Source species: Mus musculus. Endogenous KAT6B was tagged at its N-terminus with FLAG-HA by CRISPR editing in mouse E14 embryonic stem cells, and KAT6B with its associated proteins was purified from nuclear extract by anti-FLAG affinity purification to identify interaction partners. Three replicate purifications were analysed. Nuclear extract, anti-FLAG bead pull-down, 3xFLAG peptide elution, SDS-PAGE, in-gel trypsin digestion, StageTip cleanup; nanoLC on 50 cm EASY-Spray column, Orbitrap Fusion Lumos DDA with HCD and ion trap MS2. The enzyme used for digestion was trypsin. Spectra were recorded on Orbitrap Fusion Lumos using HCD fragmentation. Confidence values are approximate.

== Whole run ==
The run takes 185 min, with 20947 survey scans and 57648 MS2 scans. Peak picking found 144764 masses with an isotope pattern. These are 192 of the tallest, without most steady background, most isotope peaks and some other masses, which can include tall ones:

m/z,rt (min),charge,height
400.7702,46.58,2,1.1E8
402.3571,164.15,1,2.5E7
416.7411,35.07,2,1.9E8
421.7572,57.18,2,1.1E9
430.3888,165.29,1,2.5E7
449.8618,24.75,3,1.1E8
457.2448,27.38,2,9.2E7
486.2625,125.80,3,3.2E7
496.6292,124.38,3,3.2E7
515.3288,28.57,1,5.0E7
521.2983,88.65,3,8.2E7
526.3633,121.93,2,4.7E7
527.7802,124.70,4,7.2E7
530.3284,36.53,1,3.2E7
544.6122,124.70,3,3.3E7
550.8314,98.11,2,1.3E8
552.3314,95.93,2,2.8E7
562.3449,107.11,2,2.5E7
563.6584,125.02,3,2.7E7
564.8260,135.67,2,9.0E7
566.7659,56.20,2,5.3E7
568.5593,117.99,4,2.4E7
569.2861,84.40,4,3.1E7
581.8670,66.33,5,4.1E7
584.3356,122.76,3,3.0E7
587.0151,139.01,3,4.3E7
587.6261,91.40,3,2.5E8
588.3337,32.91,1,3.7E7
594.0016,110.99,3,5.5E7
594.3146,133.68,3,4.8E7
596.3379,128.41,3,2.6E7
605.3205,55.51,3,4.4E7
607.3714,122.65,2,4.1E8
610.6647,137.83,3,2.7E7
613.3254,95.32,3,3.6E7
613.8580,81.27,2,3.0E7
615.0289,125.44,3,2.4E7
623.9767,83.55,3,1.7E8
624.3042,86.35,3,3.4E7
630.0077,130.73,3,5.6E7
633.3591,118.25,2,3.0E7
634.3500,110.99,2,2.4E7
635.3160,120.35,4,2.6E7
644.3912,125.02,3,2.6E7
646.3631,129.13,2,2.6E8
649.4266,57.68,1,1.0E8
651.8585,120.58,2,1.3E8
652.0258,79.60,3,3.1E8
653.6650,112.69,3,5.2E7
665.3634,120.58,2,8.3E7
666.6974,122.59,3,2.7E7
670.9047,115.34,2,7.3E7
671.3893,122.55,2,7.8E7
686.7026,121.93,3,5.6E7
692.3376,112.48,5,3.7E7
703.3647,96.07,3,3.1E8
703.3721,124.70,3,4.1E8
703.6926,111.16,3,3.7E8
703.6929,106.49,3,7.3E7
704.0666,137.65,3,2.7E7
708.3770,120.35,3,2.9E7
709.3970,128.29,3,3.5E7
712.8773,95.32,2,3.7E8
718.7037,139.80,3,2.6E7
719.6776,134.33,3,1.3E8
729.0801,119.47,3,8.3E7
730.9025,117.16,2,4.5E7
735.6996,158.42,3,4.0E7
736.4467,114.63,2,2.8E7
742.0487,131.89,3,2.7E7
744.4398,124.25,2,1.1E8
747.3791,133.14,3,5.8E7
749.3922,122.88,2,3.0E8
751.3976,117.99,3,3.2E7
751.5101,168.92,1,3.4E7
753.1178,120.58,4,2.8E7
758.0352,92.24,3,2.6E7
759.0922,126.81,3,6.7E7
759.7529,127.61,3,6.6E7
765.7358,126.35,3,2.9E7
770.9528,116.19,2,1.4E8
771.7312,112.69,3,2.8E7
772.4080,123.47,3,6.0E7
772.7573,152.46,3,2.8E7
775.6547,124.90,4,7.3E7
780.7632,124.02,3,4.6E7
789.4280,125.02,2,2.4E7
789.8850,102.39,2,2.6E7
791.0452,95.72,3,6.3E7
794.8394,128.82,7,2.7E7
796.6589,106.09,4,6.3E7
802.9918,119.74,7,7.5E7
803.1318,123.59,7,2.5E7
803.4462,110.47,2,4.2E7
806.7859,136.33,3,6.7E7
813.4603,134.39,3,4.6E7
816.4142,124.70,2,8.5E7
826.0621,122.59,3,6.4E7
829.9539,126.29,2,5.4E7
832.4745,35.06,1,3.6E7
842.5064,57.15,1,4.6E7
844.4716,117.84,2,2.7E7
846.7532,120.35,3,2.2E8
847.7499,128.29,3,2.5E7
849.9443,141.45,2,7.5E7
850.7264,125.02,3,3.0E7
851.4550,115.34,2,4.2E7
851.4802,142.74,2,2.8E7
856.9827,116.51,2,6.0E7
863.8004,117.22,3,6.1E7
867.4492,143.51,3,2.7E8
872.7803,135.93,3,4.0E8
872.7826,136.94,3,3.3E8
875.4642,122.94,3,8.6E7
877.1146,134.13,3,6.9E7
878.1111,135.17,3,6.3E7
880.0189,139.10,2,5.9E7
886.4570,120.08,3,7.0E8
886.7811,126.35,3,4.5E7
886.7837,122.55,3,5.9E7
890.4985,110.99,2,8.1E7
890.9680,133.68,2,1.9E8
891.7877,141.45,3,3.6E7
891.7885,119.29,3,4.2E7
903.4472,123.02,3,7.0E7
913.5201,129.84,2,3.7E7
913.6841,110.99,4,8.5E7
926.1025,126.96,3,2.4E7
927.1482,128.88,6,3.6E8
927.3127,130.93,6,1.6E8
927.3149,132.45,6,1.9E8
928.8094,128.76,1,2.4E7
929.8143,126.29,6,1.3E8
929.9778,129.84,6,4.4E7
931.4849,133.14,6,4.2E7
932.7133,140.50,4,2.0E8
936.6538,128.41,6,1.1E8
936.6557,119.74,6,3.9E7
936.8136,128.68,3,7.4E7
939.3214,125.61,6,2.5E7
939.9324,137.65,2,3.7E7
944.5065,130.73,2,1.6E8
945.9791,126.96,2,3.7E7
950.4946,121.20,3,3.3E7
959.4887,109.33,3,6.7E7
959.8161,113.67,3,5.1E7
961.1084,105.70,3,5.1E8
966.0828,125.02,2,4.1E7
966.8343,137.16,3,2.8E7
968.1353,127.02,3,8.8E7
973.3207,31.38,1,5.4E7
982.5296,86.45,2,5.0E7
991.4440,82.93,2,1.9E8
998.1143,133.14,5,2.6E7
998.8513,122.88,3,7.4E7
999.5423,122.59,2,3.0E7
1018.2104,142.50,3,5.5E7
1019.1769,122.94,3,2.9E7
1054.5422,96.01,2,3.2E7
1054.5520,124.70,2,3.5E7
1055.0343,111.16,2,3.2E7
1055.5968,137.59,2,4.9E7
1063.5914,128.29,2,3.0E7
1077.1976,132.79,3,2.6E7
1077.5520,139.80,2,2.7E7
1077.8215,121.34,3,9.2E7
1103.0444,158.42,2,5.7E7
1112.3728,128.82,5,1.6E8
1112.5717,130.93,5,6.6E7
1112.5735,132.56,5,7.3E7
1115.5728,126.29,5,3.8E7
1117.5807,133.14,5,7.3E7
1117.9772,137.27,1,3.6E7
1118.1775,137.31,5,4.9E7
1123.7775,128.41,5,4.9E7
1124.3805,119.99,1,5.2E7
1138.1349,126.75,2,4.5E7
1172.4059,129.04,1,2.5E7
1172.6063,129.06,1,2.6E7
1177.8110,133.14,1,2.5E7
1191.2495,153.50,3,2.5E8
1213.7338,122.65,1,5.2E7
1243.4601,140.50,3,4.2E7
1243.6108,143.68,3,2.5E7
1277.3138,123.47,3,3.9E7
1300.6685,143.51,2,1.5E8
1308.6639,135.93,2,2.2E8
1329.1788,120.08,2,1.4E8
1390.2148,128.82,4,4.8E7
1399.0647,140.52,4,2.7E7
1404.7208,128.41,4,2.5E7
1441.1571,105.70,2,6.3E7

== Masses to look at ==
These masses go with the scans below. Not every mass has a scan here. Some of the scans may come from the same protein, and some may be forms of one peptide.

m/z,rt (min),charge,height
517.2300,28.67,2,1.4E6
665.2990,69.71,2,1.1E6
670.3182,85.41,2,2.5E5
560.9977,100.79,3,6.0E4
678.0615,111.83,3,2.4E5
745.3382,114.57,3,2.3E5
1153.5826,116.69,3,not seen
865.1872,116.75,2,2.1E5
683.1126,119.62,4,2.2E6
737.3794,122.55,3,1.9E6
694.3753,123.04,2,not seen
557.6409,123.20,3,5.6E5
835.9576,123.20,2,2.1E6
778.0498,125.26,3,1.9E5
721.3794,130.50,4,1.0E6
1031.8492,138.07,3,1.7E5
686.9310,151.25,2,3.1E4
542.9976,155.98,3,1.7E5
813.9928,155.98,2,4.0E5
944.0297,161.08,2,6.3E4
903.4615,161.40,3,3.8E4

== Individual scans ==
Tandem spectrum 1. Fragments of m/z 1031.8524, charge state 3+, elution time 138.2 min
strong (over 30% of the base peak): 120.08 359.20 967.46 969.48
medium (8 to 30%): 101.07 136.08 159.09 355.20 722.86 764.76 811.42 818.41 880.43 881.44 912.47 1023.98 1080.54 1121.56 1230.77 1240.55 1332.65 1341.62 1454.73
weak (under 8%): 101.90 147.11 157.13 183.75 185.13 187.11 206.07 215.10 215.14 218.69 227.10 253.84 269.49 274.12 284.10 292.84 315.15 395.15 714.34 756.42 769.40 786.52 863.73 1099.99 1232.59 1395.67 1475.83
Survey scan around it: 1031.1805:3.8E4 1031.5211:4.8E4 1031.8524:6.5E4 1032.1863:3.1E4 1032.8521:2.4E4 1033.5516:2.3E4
Best match: AISTPENSISDVTFAAGVSYIGTPATFFTK picked at isotope +1
Probability correct: 55%
Competing matches: other (confidence 45%)
Ion assignments: 120.08 [Imm-F]; 136.08 [Imm-Y]; 147.11 [y1]; 157.13 [a2]; 185.13 [b2]; 355.20 [b4-H2O]; 811.42 [y7]; 912.47 [y8]; 1332.65 [y12]; 1454.73 [y28++]

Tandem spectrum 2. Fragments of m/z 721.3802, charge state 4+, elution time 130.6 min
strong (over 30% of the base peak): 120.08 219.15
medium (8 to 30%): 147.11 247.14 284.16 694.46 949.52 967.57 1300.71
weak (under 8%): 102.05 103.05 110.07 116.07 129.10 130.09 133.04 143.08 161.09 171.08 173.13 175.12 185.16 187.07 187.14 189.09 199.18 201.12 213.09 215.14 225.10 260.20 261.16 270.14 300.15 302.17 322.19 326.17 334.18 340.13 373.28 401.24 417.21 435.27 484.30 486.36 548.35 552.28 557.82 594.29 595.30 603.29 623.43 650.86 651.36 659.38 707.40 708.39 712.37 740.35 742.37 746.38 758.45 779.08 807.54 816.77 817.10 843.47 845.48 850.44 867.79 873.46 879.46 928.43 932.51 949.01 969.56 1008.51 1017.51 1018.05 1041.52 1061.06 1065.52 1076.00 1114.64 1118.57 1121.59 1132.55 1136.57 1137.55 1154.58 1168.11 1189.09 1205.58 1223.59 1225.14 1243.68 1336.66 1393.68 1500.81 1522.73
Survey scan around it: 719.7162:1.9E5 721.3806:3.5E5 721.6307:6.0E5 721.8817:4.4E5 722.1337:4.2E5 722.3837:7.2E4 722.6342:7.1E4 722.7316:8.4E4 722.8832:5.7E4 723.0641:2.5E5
Best match: FVSTLVDSHPDIASLGEFC[+57.0215]LAHLLLK
Probability correct: 99%
Ion assignments: 102.05 [Imm-E]; 110.07 [Imm-H]; 120.08 [Imm-F]; 129.10 [y1-H2O]; 130.09 [y1-NH3]; 133.04 [Imm-C(cam)]; 147.11 [y1]; 161.09 [ST-CO internal]; 171.08 [ST-H2O internal]; 173.13 [SL-CO internal]; 187.07 [GE internal]; 187.14 [y3++]; 189.09 [ST internal]; 201.12 [SL internal]; 213.09 [PD internal]; 215.14 [TL internal]; 219.15 [a2]; 225.10 [SH internal]; 247.14 [b2]; 260.20 [y2]; 284.16 [STL-H2O internal]; 300.15 [DIA internal]; 302.17 [STL internal]; 322.19 [LAH internal]; 326.17 [PDI internal]; 334.18 [b3]; 340.13 [DSH internal]; 373.28 [y3]; 401.24 [VSTL internal]; 417.21 [b4-H2O]; 435.27 [LAHL internal]; 484.30 [y8++]; 486.36 [y4]; 557.82 [y9++]; 623.43 [y5]; 650.86 [y11++]; 651.36 [y11++ isotope]; 694.46 [y6]; 707.40 [y12++]; 779.08 [y21+++]; 807.54 [y7]; 816.77 [y22+++]; 817.10 [y22+++ isotope]; 850.44 [y23+++]; 879.46 [y24+++]; 949.01 [y17++]; 949.52 [y17++ isotope]; 967.57 [y8]; 1061.06 [y19++]; 1114.64 [y9]; 1118.57 [y20++]; 1168.11 [y21++]; 1243.68 [y10]; 1300.71 [y11]; 1500.81 [y13]

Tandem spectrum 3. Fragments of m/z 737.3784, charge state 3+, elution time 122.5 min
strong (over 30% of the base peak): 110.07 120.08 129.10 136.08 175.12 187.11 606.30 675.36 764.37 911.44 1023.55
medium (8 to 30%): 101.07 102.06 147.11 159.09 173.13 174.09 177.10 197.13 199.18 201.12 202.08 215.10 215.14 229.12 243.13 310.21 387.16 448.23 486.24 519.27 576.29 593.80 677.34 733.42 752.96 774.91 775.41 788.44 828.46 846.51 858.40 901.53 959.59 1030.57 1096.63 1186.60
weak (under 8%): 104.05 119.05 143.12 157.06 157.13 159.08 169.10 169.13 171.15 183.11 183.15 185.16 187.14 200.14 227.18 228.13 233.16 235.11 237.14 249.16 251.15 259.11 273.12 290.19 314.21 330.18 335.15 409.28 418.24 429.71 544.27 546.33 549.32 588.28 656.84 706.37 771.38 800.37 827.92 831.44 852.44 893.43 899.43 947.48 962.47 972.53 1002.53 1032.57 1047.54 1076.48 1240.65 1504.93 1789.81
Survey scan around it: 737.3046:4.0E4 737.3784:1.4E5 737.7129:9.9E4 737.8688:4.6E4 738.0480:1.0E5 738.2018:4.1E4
Best match: VPVLQLDSGNYLFSASAIC[+57.0215]R
Probability correct: 98%
Ion assignments: 101.07 [Imm-Q]; 120.08 [Imm-F]; 136.08 [Imm-Y]; 169.13 [a2]; 175.12 [y1]; 197.13 [b2]; 310.21 [PVL internal]; 335.15 [y2]; 409.28 [b4]; 448.23 [y3]; 519.27 [y4]; 606.30 [y5]; 677.34 [y6]; 764.37 [y7]; 893.43 [y8-H2O]; 911.44 [y8]; 1023.55 [b10]; 1186.60 [b11]

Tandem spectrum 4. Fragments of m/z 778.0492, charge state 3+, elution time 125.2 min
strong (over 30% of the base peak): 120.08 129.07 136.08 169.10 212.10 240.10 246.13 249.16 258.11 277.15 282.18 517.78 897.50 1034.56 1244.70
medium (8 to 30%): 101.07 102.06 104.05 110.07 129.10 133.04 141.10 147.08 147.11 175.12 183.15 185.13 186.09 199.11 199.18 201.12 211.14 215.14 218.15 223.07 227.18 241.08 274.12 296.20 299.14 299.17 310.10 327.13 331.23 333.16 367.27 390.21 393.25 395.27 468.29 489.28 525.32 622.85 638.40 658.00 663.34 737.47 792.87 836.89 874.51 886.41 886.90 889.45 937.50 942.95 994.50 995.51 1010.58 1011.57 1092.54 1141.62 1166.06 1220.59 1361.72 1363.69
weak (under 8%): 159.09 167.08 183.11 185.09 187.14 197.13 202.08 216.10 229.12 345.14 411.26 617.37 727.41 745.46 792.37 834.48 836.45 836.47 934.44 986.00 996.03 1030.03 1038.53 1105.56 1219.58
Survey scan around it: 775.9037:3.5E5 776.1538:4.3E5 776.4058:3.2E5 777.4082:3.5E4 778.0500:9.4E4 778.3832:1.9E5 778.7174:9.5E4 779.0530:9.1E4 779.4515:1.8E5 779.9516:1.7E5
Best match: EQSPNSNTLGYMLC[+57.0215]VIGHIAK
Probability correct: 99%
Ion assignments: 101.07 [Imm-Q]; 102.06 [a1]; 104.05 [Imm-M]; 110.07 [Imm-H]; 129.10 [y1-H2O]; 133.04 [Imm-C(cam)]; 136.08 [Imm-Y]; 147.11 [y1]; 201.12 [y2-NH3]; 218.15 [y2]; 240.10 [b2-H2O]; 241.08 [b2-NH3]; 258.11 [b2]; 299.14 [SPN internal]; 327.13 [b3-H2O]; 331.23 [y3]; 345.14 [b3]; 468.29 [y4]; 525.32 [y5]; 638.40 [y6]; 663.34 [y18+++]; 737.47 [y7]; 836.45 [y15-H2O++]; 897.50 [y8]; 986.00 [y18-NH3++]; 994.50 [y18++]; 1010.58 [y9]; 1141.62 [y10]; 1361.72 [y12]

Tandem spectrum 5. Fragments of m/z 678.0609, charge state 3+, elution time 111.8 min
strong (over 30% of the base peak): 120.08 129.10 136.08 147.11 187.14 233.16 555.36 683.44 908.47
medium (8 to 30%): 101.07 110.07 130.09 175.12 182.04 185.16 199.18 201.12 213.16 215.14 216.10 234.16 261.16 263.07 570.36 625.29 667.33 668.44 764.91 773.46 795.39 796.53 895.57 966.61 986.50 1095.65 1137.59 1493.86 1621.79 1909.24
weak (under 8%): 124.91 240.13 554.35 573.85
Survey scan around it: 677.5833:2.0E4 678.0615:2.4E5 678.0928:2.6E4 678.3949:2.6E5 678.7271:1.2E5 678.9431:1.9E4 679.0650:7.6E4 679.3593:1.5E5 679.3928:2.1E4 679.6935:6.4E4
Best match: KQTLVLLTNLLQEEYVK
Probability correct: 90%
Ion assignments: 101.07 [Imm-Q]; 120.08 [b2-H2O++]; 129.10 [y1-H2O]; 130.09 [y1-NH3]; 136.08 [Imm-Y]; 147.11 [y1]; 185.16 [LV-CO internal]; 187.14 [TL-CO internal]; 213.16 [LV internal]; 215.14 [TL internal]; 216.10 [TN internal]; 240.13 [b2-NH3]; 570.36 [b5]; 667.33 [y5]; 683.44 [b6]; 795.39 [y6]; 796.53 [b7]; 908.47 [y7]

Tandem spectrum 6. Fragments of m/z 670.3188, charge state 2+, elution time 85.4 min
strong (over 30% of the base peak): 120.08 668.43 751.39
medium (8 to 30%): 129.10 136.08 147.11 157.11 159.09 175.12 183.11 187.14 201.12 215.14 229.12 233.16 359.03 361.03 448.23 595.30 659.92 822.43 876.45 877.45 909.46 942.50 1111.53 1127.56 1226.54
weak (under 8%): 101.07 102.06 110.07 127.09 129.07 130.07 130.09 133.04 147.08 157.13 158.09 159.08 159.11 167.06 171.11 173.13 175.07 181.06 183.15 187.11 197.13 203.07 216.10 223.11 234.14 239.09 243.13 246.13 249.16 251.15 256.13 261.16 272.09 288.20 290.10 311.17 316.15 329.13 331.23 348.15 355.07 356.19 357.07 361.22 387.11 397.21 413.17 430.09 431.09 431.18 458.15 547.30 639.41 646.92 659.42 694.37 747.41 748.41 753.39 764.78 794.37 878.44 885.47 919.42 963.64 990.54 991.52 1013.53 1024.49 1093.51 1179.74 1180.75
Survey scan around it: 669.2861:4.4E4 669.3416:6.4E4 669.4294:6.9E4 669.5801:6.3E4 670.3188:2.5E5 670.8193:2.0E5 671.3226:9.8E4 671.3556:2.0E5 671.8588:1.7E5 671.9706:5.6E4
Best match: LDSDSAGVFC[+57.0215]IR
Probability correct: 99%
Ion assignments: 120.08 [Imm-F]; 133.04 [Imm-C(cam)]; 157.11 [y1-H2O]; 158.09 [y1-NH3]; 175.12 [y1]; 201.12 [a2]; 216.10 [SAG internal]; 229.12 [b2]; 272.09 [SDS-H2O internal]; 288.20 [y2]; 290.10 [SDS internal]; 316.15 [b3]; 413.17 [b4-H2O]; 431.18 [b4]; 448.23 [y3]; 595.30 [y4]; 694.37 [y5]; 751.39 [y6]; 822.43 [y7]; 909.46 [y8]; 1024.49 [y9]; 1093.51 [y10-H2O]; 1111.53 [y10]; 1226.54 [y11]

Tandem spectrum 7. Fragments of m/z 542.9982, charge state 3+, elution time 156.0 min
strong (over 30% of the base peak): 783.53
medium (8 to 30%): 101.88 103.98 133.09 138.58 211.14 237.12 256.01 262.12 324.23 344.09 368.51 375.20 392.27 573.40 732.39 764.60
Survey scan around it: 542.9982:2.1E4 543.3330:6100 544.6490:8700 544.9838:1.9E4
Best match: NFIENIIPIIISLK
Probability correct: 90%
Ion assignments: 211.14 [IP internal]; 262.12 [b2]; 324.23 [IIP internal]; 375.20 [b3]; 392.27 [y7++]; 573.40 [y5]; 783.53 [y7]

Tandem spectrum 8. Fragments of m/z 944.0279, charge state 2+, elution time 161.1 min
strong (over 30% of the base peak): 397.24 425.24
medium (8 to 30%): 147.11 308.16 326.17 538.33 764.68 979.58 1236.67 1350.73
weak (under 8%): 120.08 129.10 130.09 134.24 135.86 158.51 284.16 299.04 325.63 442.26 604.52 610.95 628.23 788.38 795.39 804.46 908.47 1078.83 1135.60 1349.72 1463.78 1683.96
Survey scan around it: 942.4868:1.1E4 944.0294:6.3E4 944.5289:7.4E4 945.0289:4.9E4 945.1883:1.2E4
Against scan 5, this peptide measures about 145.12 Da lighter. Recurring here: scan 5's y1, y6 and y7. Shifted by that mass: scan 5's b5 to 425.24 (b4 here), b6 to 538.33 (b5 here).
Best match: [-17.0265]-QTLVLLTNLLQEEYVK
Probability correct: 99%
Ion assignments: 129.10 [y1-H2O]; 130.09 [y1-NH3]; 147.11 [y1]; 308.16 [b3-H2O]; 326.17 [b3]; 397.24 [a4]; 425.24 [b4]; 442.26 [LLTN internal]; 538.33 [b5]; 795.39 [y6]; 908.47 [y7]; 979.58 [b9]; 1135.60 [y9]; 1349.72 [y11]

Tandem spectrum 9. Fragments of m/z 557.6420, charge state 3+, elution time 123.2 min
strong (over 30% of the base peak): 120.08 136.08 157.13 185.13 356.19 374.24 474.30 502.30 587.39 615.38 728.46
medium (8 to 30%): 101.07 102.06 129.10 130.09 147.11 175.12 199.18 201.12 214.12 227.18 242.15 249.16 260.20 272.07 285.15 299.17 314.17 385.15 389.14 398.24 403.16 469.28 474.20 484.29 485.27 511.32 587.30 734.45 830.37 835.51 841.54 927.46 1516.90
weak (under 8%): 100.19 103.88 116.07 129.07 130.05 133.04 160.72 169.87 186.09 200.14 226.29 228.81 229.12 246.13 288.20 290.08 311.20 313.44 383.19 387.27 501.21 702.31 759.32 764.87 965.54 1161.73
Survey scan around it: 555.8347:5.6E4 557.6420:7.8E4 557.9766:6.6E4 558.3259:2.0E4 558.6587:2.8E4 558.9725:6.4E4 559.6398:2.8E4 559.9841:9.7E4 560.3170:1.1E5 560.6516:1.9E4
Best match: ALEC[+57.0215]LDQLLLQNIK
Probability correct: 99%
Ion assignments: 101.07 [Imm-Q]; 102.06 [Imm-E]; 129.10 [y1-H2O]; 130.09 [y1-NH3]; 133.04 [Imm-C(cam)]; 147.11 [y1]; 157.13 [a2]; 185.13 [b2]; 260.20 [y2]; 314.17 [b3]; 356.19 [LQN internal]; 374.24 [y3]; 385.15 [LEC[+57.0215]-H2O internal]; 403.16 [LEC[+57.0215] internal]; 469.28 [LLQN internal]; 474.20 [b4]; 484.29 [y4-H2O]; 485.27 [y4-NH3]; 502.30 [y4]; 587.30 [b5]; 615.38 [y5]; 702.31 [b6]; 728.46 [y6]; 830.37 [b7]; 841.54 [y7]

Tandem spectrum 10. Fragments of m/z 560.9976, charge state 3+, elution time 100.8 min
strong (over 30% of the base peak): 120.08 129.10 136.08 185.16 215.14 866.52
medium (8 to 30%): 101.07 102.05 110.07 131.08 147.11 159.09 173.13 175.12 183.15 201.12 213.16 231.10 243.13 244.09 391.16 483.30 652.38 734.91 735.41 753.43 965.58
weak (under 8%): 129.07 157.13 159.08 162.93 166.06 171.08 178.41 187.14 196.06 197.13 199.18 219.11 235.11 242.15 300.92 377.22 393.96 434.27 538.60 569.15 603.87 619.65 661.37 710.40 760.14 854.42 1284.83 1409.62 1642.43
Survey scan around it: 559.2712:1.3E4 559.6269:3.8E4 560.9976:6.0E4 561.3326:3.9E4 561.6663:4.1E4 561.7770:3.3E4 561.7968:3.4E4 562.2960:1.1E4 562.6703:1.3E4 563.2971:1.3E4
Best match: VIFDQLVITHQVLR
Probability correct: 99%
Ion assignments: 101.07 [Imm-Q]; 110.07 [Imm-H]; 120.08 [Imm-F]; 175.12 [y1]; 185.16 [a2]; 187.14 [IT-CO internal]; 197.13 [IT-H2O internal]; 213.16 [b2]; 215.14 [IT internal]; 242.15 [QL internal]; 244.09 [DQ internal]; 377.22 [y6++]; 391.16 [FDQ internal]; 483.30 [y8++]; 603.87 [y10++]; 652.38 [y5]; 661.37 [y11++]; 734.91 [y12++]; 753.43 [y6]; 866.52 [y7]; 965.58 [y8]

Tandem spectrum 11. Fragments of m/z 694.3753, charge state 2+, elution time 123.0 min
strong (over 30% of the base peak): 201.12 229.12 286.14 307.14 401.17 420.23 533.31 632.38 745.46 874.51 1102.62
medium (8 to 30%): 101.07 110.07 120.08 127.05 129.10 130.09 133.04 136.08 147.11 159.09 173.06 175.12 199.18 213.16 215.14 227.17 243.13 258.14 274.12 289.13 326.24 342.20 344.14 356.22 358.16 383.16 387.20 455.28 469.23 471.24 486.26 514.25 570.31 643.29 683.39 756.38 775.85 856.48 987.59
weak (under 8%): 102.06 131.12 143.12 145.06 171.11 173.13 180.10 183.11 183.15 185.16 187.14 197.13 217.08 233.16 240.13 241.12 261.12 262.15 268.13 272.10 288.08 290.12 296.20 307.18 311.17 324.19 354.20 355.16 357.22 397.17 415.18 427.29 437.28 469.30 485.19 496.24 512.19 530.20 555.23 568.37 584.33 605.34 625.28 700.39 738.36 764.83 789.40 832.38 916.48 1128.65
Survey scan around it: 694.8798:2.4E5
Best match: GDLDLELVLLC[+57.0215]K
Probability correct: 99%
Ion assignments: 102.06 [Imm-E]; 129.10 [y1-H2O]; 130.09 [y1-NH3]; 133.04 [Imm-C(cam)]; 145.06 [a2]; 147.11 [y1]; 173.06 [b2]; 185.16 [LV-CO internal]; 199.18 [LL-CO internal]; 201.12 [DL-CO internal]; 213.16 [LV internal]; 215.14 [LE-CO internal]; 227.17 [LL internal]; 229.12 [DL internal]; 243.13 [LE internal]; 258.14 [a3]; 268.13 [b3-H2O]; 274.12 [LC[+57.0215] internal]; 286.14 [b3]; 289.13 [y2-H2O]; 290.12 [y2-NH3]; 307.14 [y2]; 326.24 [LVL internal]; 342.20 [LDL internal]; 344.14 [DLD internal]; 356.22 [LEL internal]; 358.16 [DLE internal]; 383.16 [b4-H2O]; 387.20 [LLC[+57.0215] internal]; 401.17 [b4]; 420.23 [y3]; 455.28 [LELV internal]; 471.24 [LDLE internal]; 486.26 [a5]; 496.24 [b5-H2O]; 514.25 [b5]; 533.31 [y4]; 625.28 [b6-H2O]; 632.38 [y5]; 643.29 [b6]; 738.36 [b7-H2O]; 745.46 [y6]; 756.38 [b7]; 874.51 [y7]; 987.59 [y8]; 1102.62 [y9]

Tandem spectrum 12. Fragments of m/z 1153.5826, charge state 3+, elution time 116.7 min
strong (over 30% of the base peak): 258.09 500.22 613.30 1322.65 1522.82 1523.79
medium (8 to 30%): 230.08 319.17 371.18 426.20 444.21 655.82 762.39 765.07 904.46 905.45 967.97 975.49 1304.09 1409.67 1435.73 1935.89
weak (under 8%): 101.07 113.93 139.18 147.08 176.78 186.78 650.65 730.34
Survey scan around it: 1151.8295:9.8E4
Best match: SQAASERPVAGQAGVLPC[+57.0215]LELPSYAAAC[+57.0215]ALVGSR picked at isotope +2
Probability correct: 90%
Ion assignments: 101.07 [Imm-Q]; 258.09 [PC[+57.0215] internal]; 319.17 [y3]; 371.18 [LPC[+57.0215] internal]; 500.22 [PC[+57.0215]LE internal]; 613.30 [y12++]; 655.82 [b14++]; 730.34 [b7]; 762.39 [y7]; 904.46 [y9]; 967.97 [y18++]; 975.49 [y10]; 1322.65 [y13]; 1435.73 [y14]; 1522.82 [b16]

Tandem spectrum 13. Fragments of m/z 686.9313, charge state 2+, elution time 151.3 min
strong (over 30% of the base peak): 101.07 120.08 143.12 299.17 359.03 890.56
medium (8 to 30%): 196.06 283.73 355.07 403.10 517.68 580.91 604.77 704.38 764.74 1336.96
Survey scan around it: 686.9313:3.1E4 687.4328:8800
Best match: GIQALFLSLIGLK
Probability correct: 60%
Competing matches: other (confidence 40%)
Ion assignments: 101.07 [Imm-Q]; 120.08 [Imm-F]; 143.12 [a2]; 299.17 [b3]; 890.56 [y8]

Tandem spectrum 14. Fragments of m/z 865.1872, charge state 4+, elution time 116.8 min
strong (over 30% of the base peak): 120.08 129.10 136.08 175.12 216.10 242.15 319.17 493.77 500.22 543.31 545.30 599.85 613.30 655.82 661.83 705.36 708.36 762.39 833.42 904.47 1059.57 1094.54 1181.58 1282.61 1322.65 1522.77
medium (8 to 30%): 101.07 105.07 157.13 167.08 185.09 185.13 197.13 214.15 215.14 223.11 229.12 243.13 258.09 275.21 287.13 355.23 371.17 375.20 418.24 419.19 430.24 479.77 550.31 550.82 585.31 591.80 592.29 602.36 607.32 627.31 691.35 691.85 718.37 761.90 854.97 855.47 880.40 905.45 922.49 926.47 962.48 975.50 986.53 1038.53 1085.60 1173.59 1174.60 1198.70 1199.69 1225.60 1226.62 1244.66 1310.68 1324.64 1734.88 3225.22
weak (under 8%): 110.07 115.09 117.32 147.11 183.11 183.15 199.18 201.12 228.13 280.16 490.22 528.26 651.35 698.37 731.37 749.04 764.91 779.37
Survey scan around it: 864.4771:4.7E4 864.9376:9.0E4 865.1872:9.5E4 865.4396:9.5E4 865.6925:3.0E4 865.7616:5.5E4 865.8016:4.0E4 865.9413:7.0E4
Best match: SQAASERPVAGQAGVLPC[+57.0215]LELPSYAAAC[+57.0215]ALVGSR picked at isotope +1
Probability correct: 99%
Ion assignments: 101.07 [Imm-Q]; 136.08 [Imm-Y]; 175.12 [y1]; 216.10 [b2]; 228.13 [VAG internal]; 287.13 [b3]; 319.17 [y3]; 371.17 [LPC[+57.0215] internal]; 418.24 [y4]; 419.19 [PSYA internal]; 500.22 [PC[+57.0215]LE internal]; 591.80 [b12++]; 602.36 [y6]; 613.30 [y12++]; 627.31 [b13++]; 655.82 [b14++]; 661.83 [y13++]; 705.36 [b15++]; 718.37 [y14++]; 761.90 [b16++]; 762.39 [y7]; 833.42 [y8]; 904.47 [y9]; 926.47 [b9]; 975.50 [y10]; 1225.60 [y12]; 1322.65 [y13]; 1522.77 [b16]

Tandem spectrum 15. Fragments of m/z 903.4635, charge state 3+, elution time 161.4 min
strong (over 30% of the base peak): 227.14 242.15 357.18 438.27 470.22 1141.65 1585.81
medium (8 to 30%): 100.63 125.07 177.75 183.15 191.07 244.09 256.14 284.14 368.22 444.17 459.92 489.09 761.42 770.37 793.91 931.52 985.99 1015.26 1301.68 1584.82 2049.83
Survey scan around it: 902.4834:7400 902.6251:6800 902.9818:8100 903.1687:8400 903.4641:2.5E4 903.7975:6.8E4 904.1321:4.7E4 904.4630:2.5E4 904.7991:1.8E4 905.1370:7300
Best match: [+42.0106]-ALQDLGENLQPWC[+57.0215]PLGLSLEWVK
Probability correct: 90%
Ion assignments: 227.14 [b2]; 357.18 [LQD internal]; 444.17 [PWC[+57.0215] internal]; 470.22 [b4]; 761.42 [y6]; 931.52 [y8]; 1301.68 [y11]; 1584.82 [y13]

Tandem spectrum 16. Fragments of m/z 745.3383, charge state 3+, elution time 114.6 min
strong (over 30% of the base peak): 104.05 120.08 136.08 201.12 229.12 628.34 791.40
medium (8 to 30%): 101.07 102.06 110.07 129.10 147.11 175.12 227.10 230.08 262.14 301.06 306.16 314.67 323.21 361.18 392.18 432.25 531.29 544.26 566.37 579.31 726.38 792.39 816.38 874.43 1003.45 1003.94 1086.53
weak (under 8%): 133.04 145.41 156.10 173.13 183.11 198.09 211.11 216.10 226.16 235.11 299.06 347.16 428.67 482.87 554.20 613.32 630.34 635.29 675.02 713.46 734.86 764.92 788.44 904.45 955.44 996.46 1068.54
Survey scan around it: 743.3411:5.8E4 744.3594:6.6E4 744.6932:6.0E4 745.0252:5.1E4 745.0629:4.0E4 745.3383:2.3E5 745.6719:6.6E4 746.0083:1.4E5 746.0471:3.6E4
Best match: EVMQDYRDEINDFFAVDK
Probability correct: 99%
Ion assignments: 101.07 [Imm-Q]; 102.06 [a1]; 104.05 [Imm-M]; 120.08 [Imm-F]; 129.10 [y1-H2O]; 136.08 [Imm-Y]; 147.11 [y1]; 201.12 [a2]; 211.11 [b2-H2O]; 229.12 [b2]; 230.08 [ND internal]; 262.14 [y2]; 432.25 [y4]; 579.31 [y5]; 726.38 [y6]; 734.86 [y12++]; 816.38 [y13++]; 955.44 [y8]; 1003.45 [y16++]; 1068.54 [y9]

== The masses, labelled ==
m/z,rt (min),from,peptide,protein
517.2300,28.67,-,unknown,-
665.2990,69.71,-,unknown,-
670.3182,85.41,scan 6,LDSDSAGVFC[+57.0215]IR,Polr1f
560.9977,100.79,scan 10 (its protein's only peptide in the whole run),VIFDQLVITHQVLR,Cdk5rap2 (rests on one peptide)
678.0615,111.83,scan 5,KQTLVLLTNLLQEEYVK,Ncapd3
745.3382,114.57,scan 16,EVMQDYRDEINDFFAVDK,Ncapd3
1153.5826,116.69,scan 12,SQAASERPVAGQAGVLPC[+57.0215]LELPSYAAAC[+57.0215]ALVGSR picked at isotope +2,Polr1f
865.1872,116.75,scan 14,SQAASERPVAGQAGVLPC[+57.0215]LELPSYAAAC[+57.0215]ALVGSR picked at isotope +1,Polr1f
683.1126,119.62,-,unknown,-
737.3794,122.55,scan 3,VPVLQLDSGNYLFSASAIC[+57.0215]R,Mars1
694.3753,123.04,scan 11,GDLDLELVLLC[+57.0215]K,Ilf3
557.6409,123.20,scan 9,ALEC[+57.0215]LDQLLLQNIK,Ncapd3
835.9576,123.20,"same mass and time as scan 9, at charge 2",ALEC[+57.0215]LDQLLLQNIK,Ncapd3
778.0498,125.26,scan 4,EQSPNSNTLGYMLC[+57.0215]VIGHIAK,Ncapd3
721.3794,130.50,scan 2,FVSTLVDSHPDIASLGEFC[+57.0215]LAHLLLK,Ncapd3
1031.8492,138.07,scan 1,AISTPENSISDVTFAAGVSYIGTPATFFTK picked at isotope +1 (uncertain),"Ncapd3, if the peptide is right"
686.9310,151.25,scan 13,GIQALFLSLIGLK (uncertain),"Helq, if the peptide is right"
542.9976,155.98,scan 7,NFIENIIPIIISLK,Ncapd3
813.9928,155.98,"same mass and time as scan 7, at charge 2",NFIENIIPIIISLK,Ncapd3
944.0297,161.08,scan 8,[-17.0265]-QTLVLLTNLLQEEYVK,Ncapd3
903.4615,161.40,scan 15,[+42.0106]-ALQDLGENLQPWC[+57.0215]PLGLSLEWVK,Ncapd3

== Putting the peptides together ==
- Scans 2, 4, 5, 7, 8, 9, 15 and 16: 8 peptides of Condensin-2 complex subunit D3 (Ncapd3, Q6ZQK0). These scans cover residues 2-24, 634-647, 742-762, 991-1007, 1016-1041, 1190-1203 and 1223-1240 of its 1506 residues. Scan 1 may belong here too.
- Scans 6, 12 and 14: 2 peptides of DNA-directed RNA polymerase I subunit RPA43 (Polr1f, Q78WZ7). These scans cover residues 11-44 and 184-195 of its 330 residues.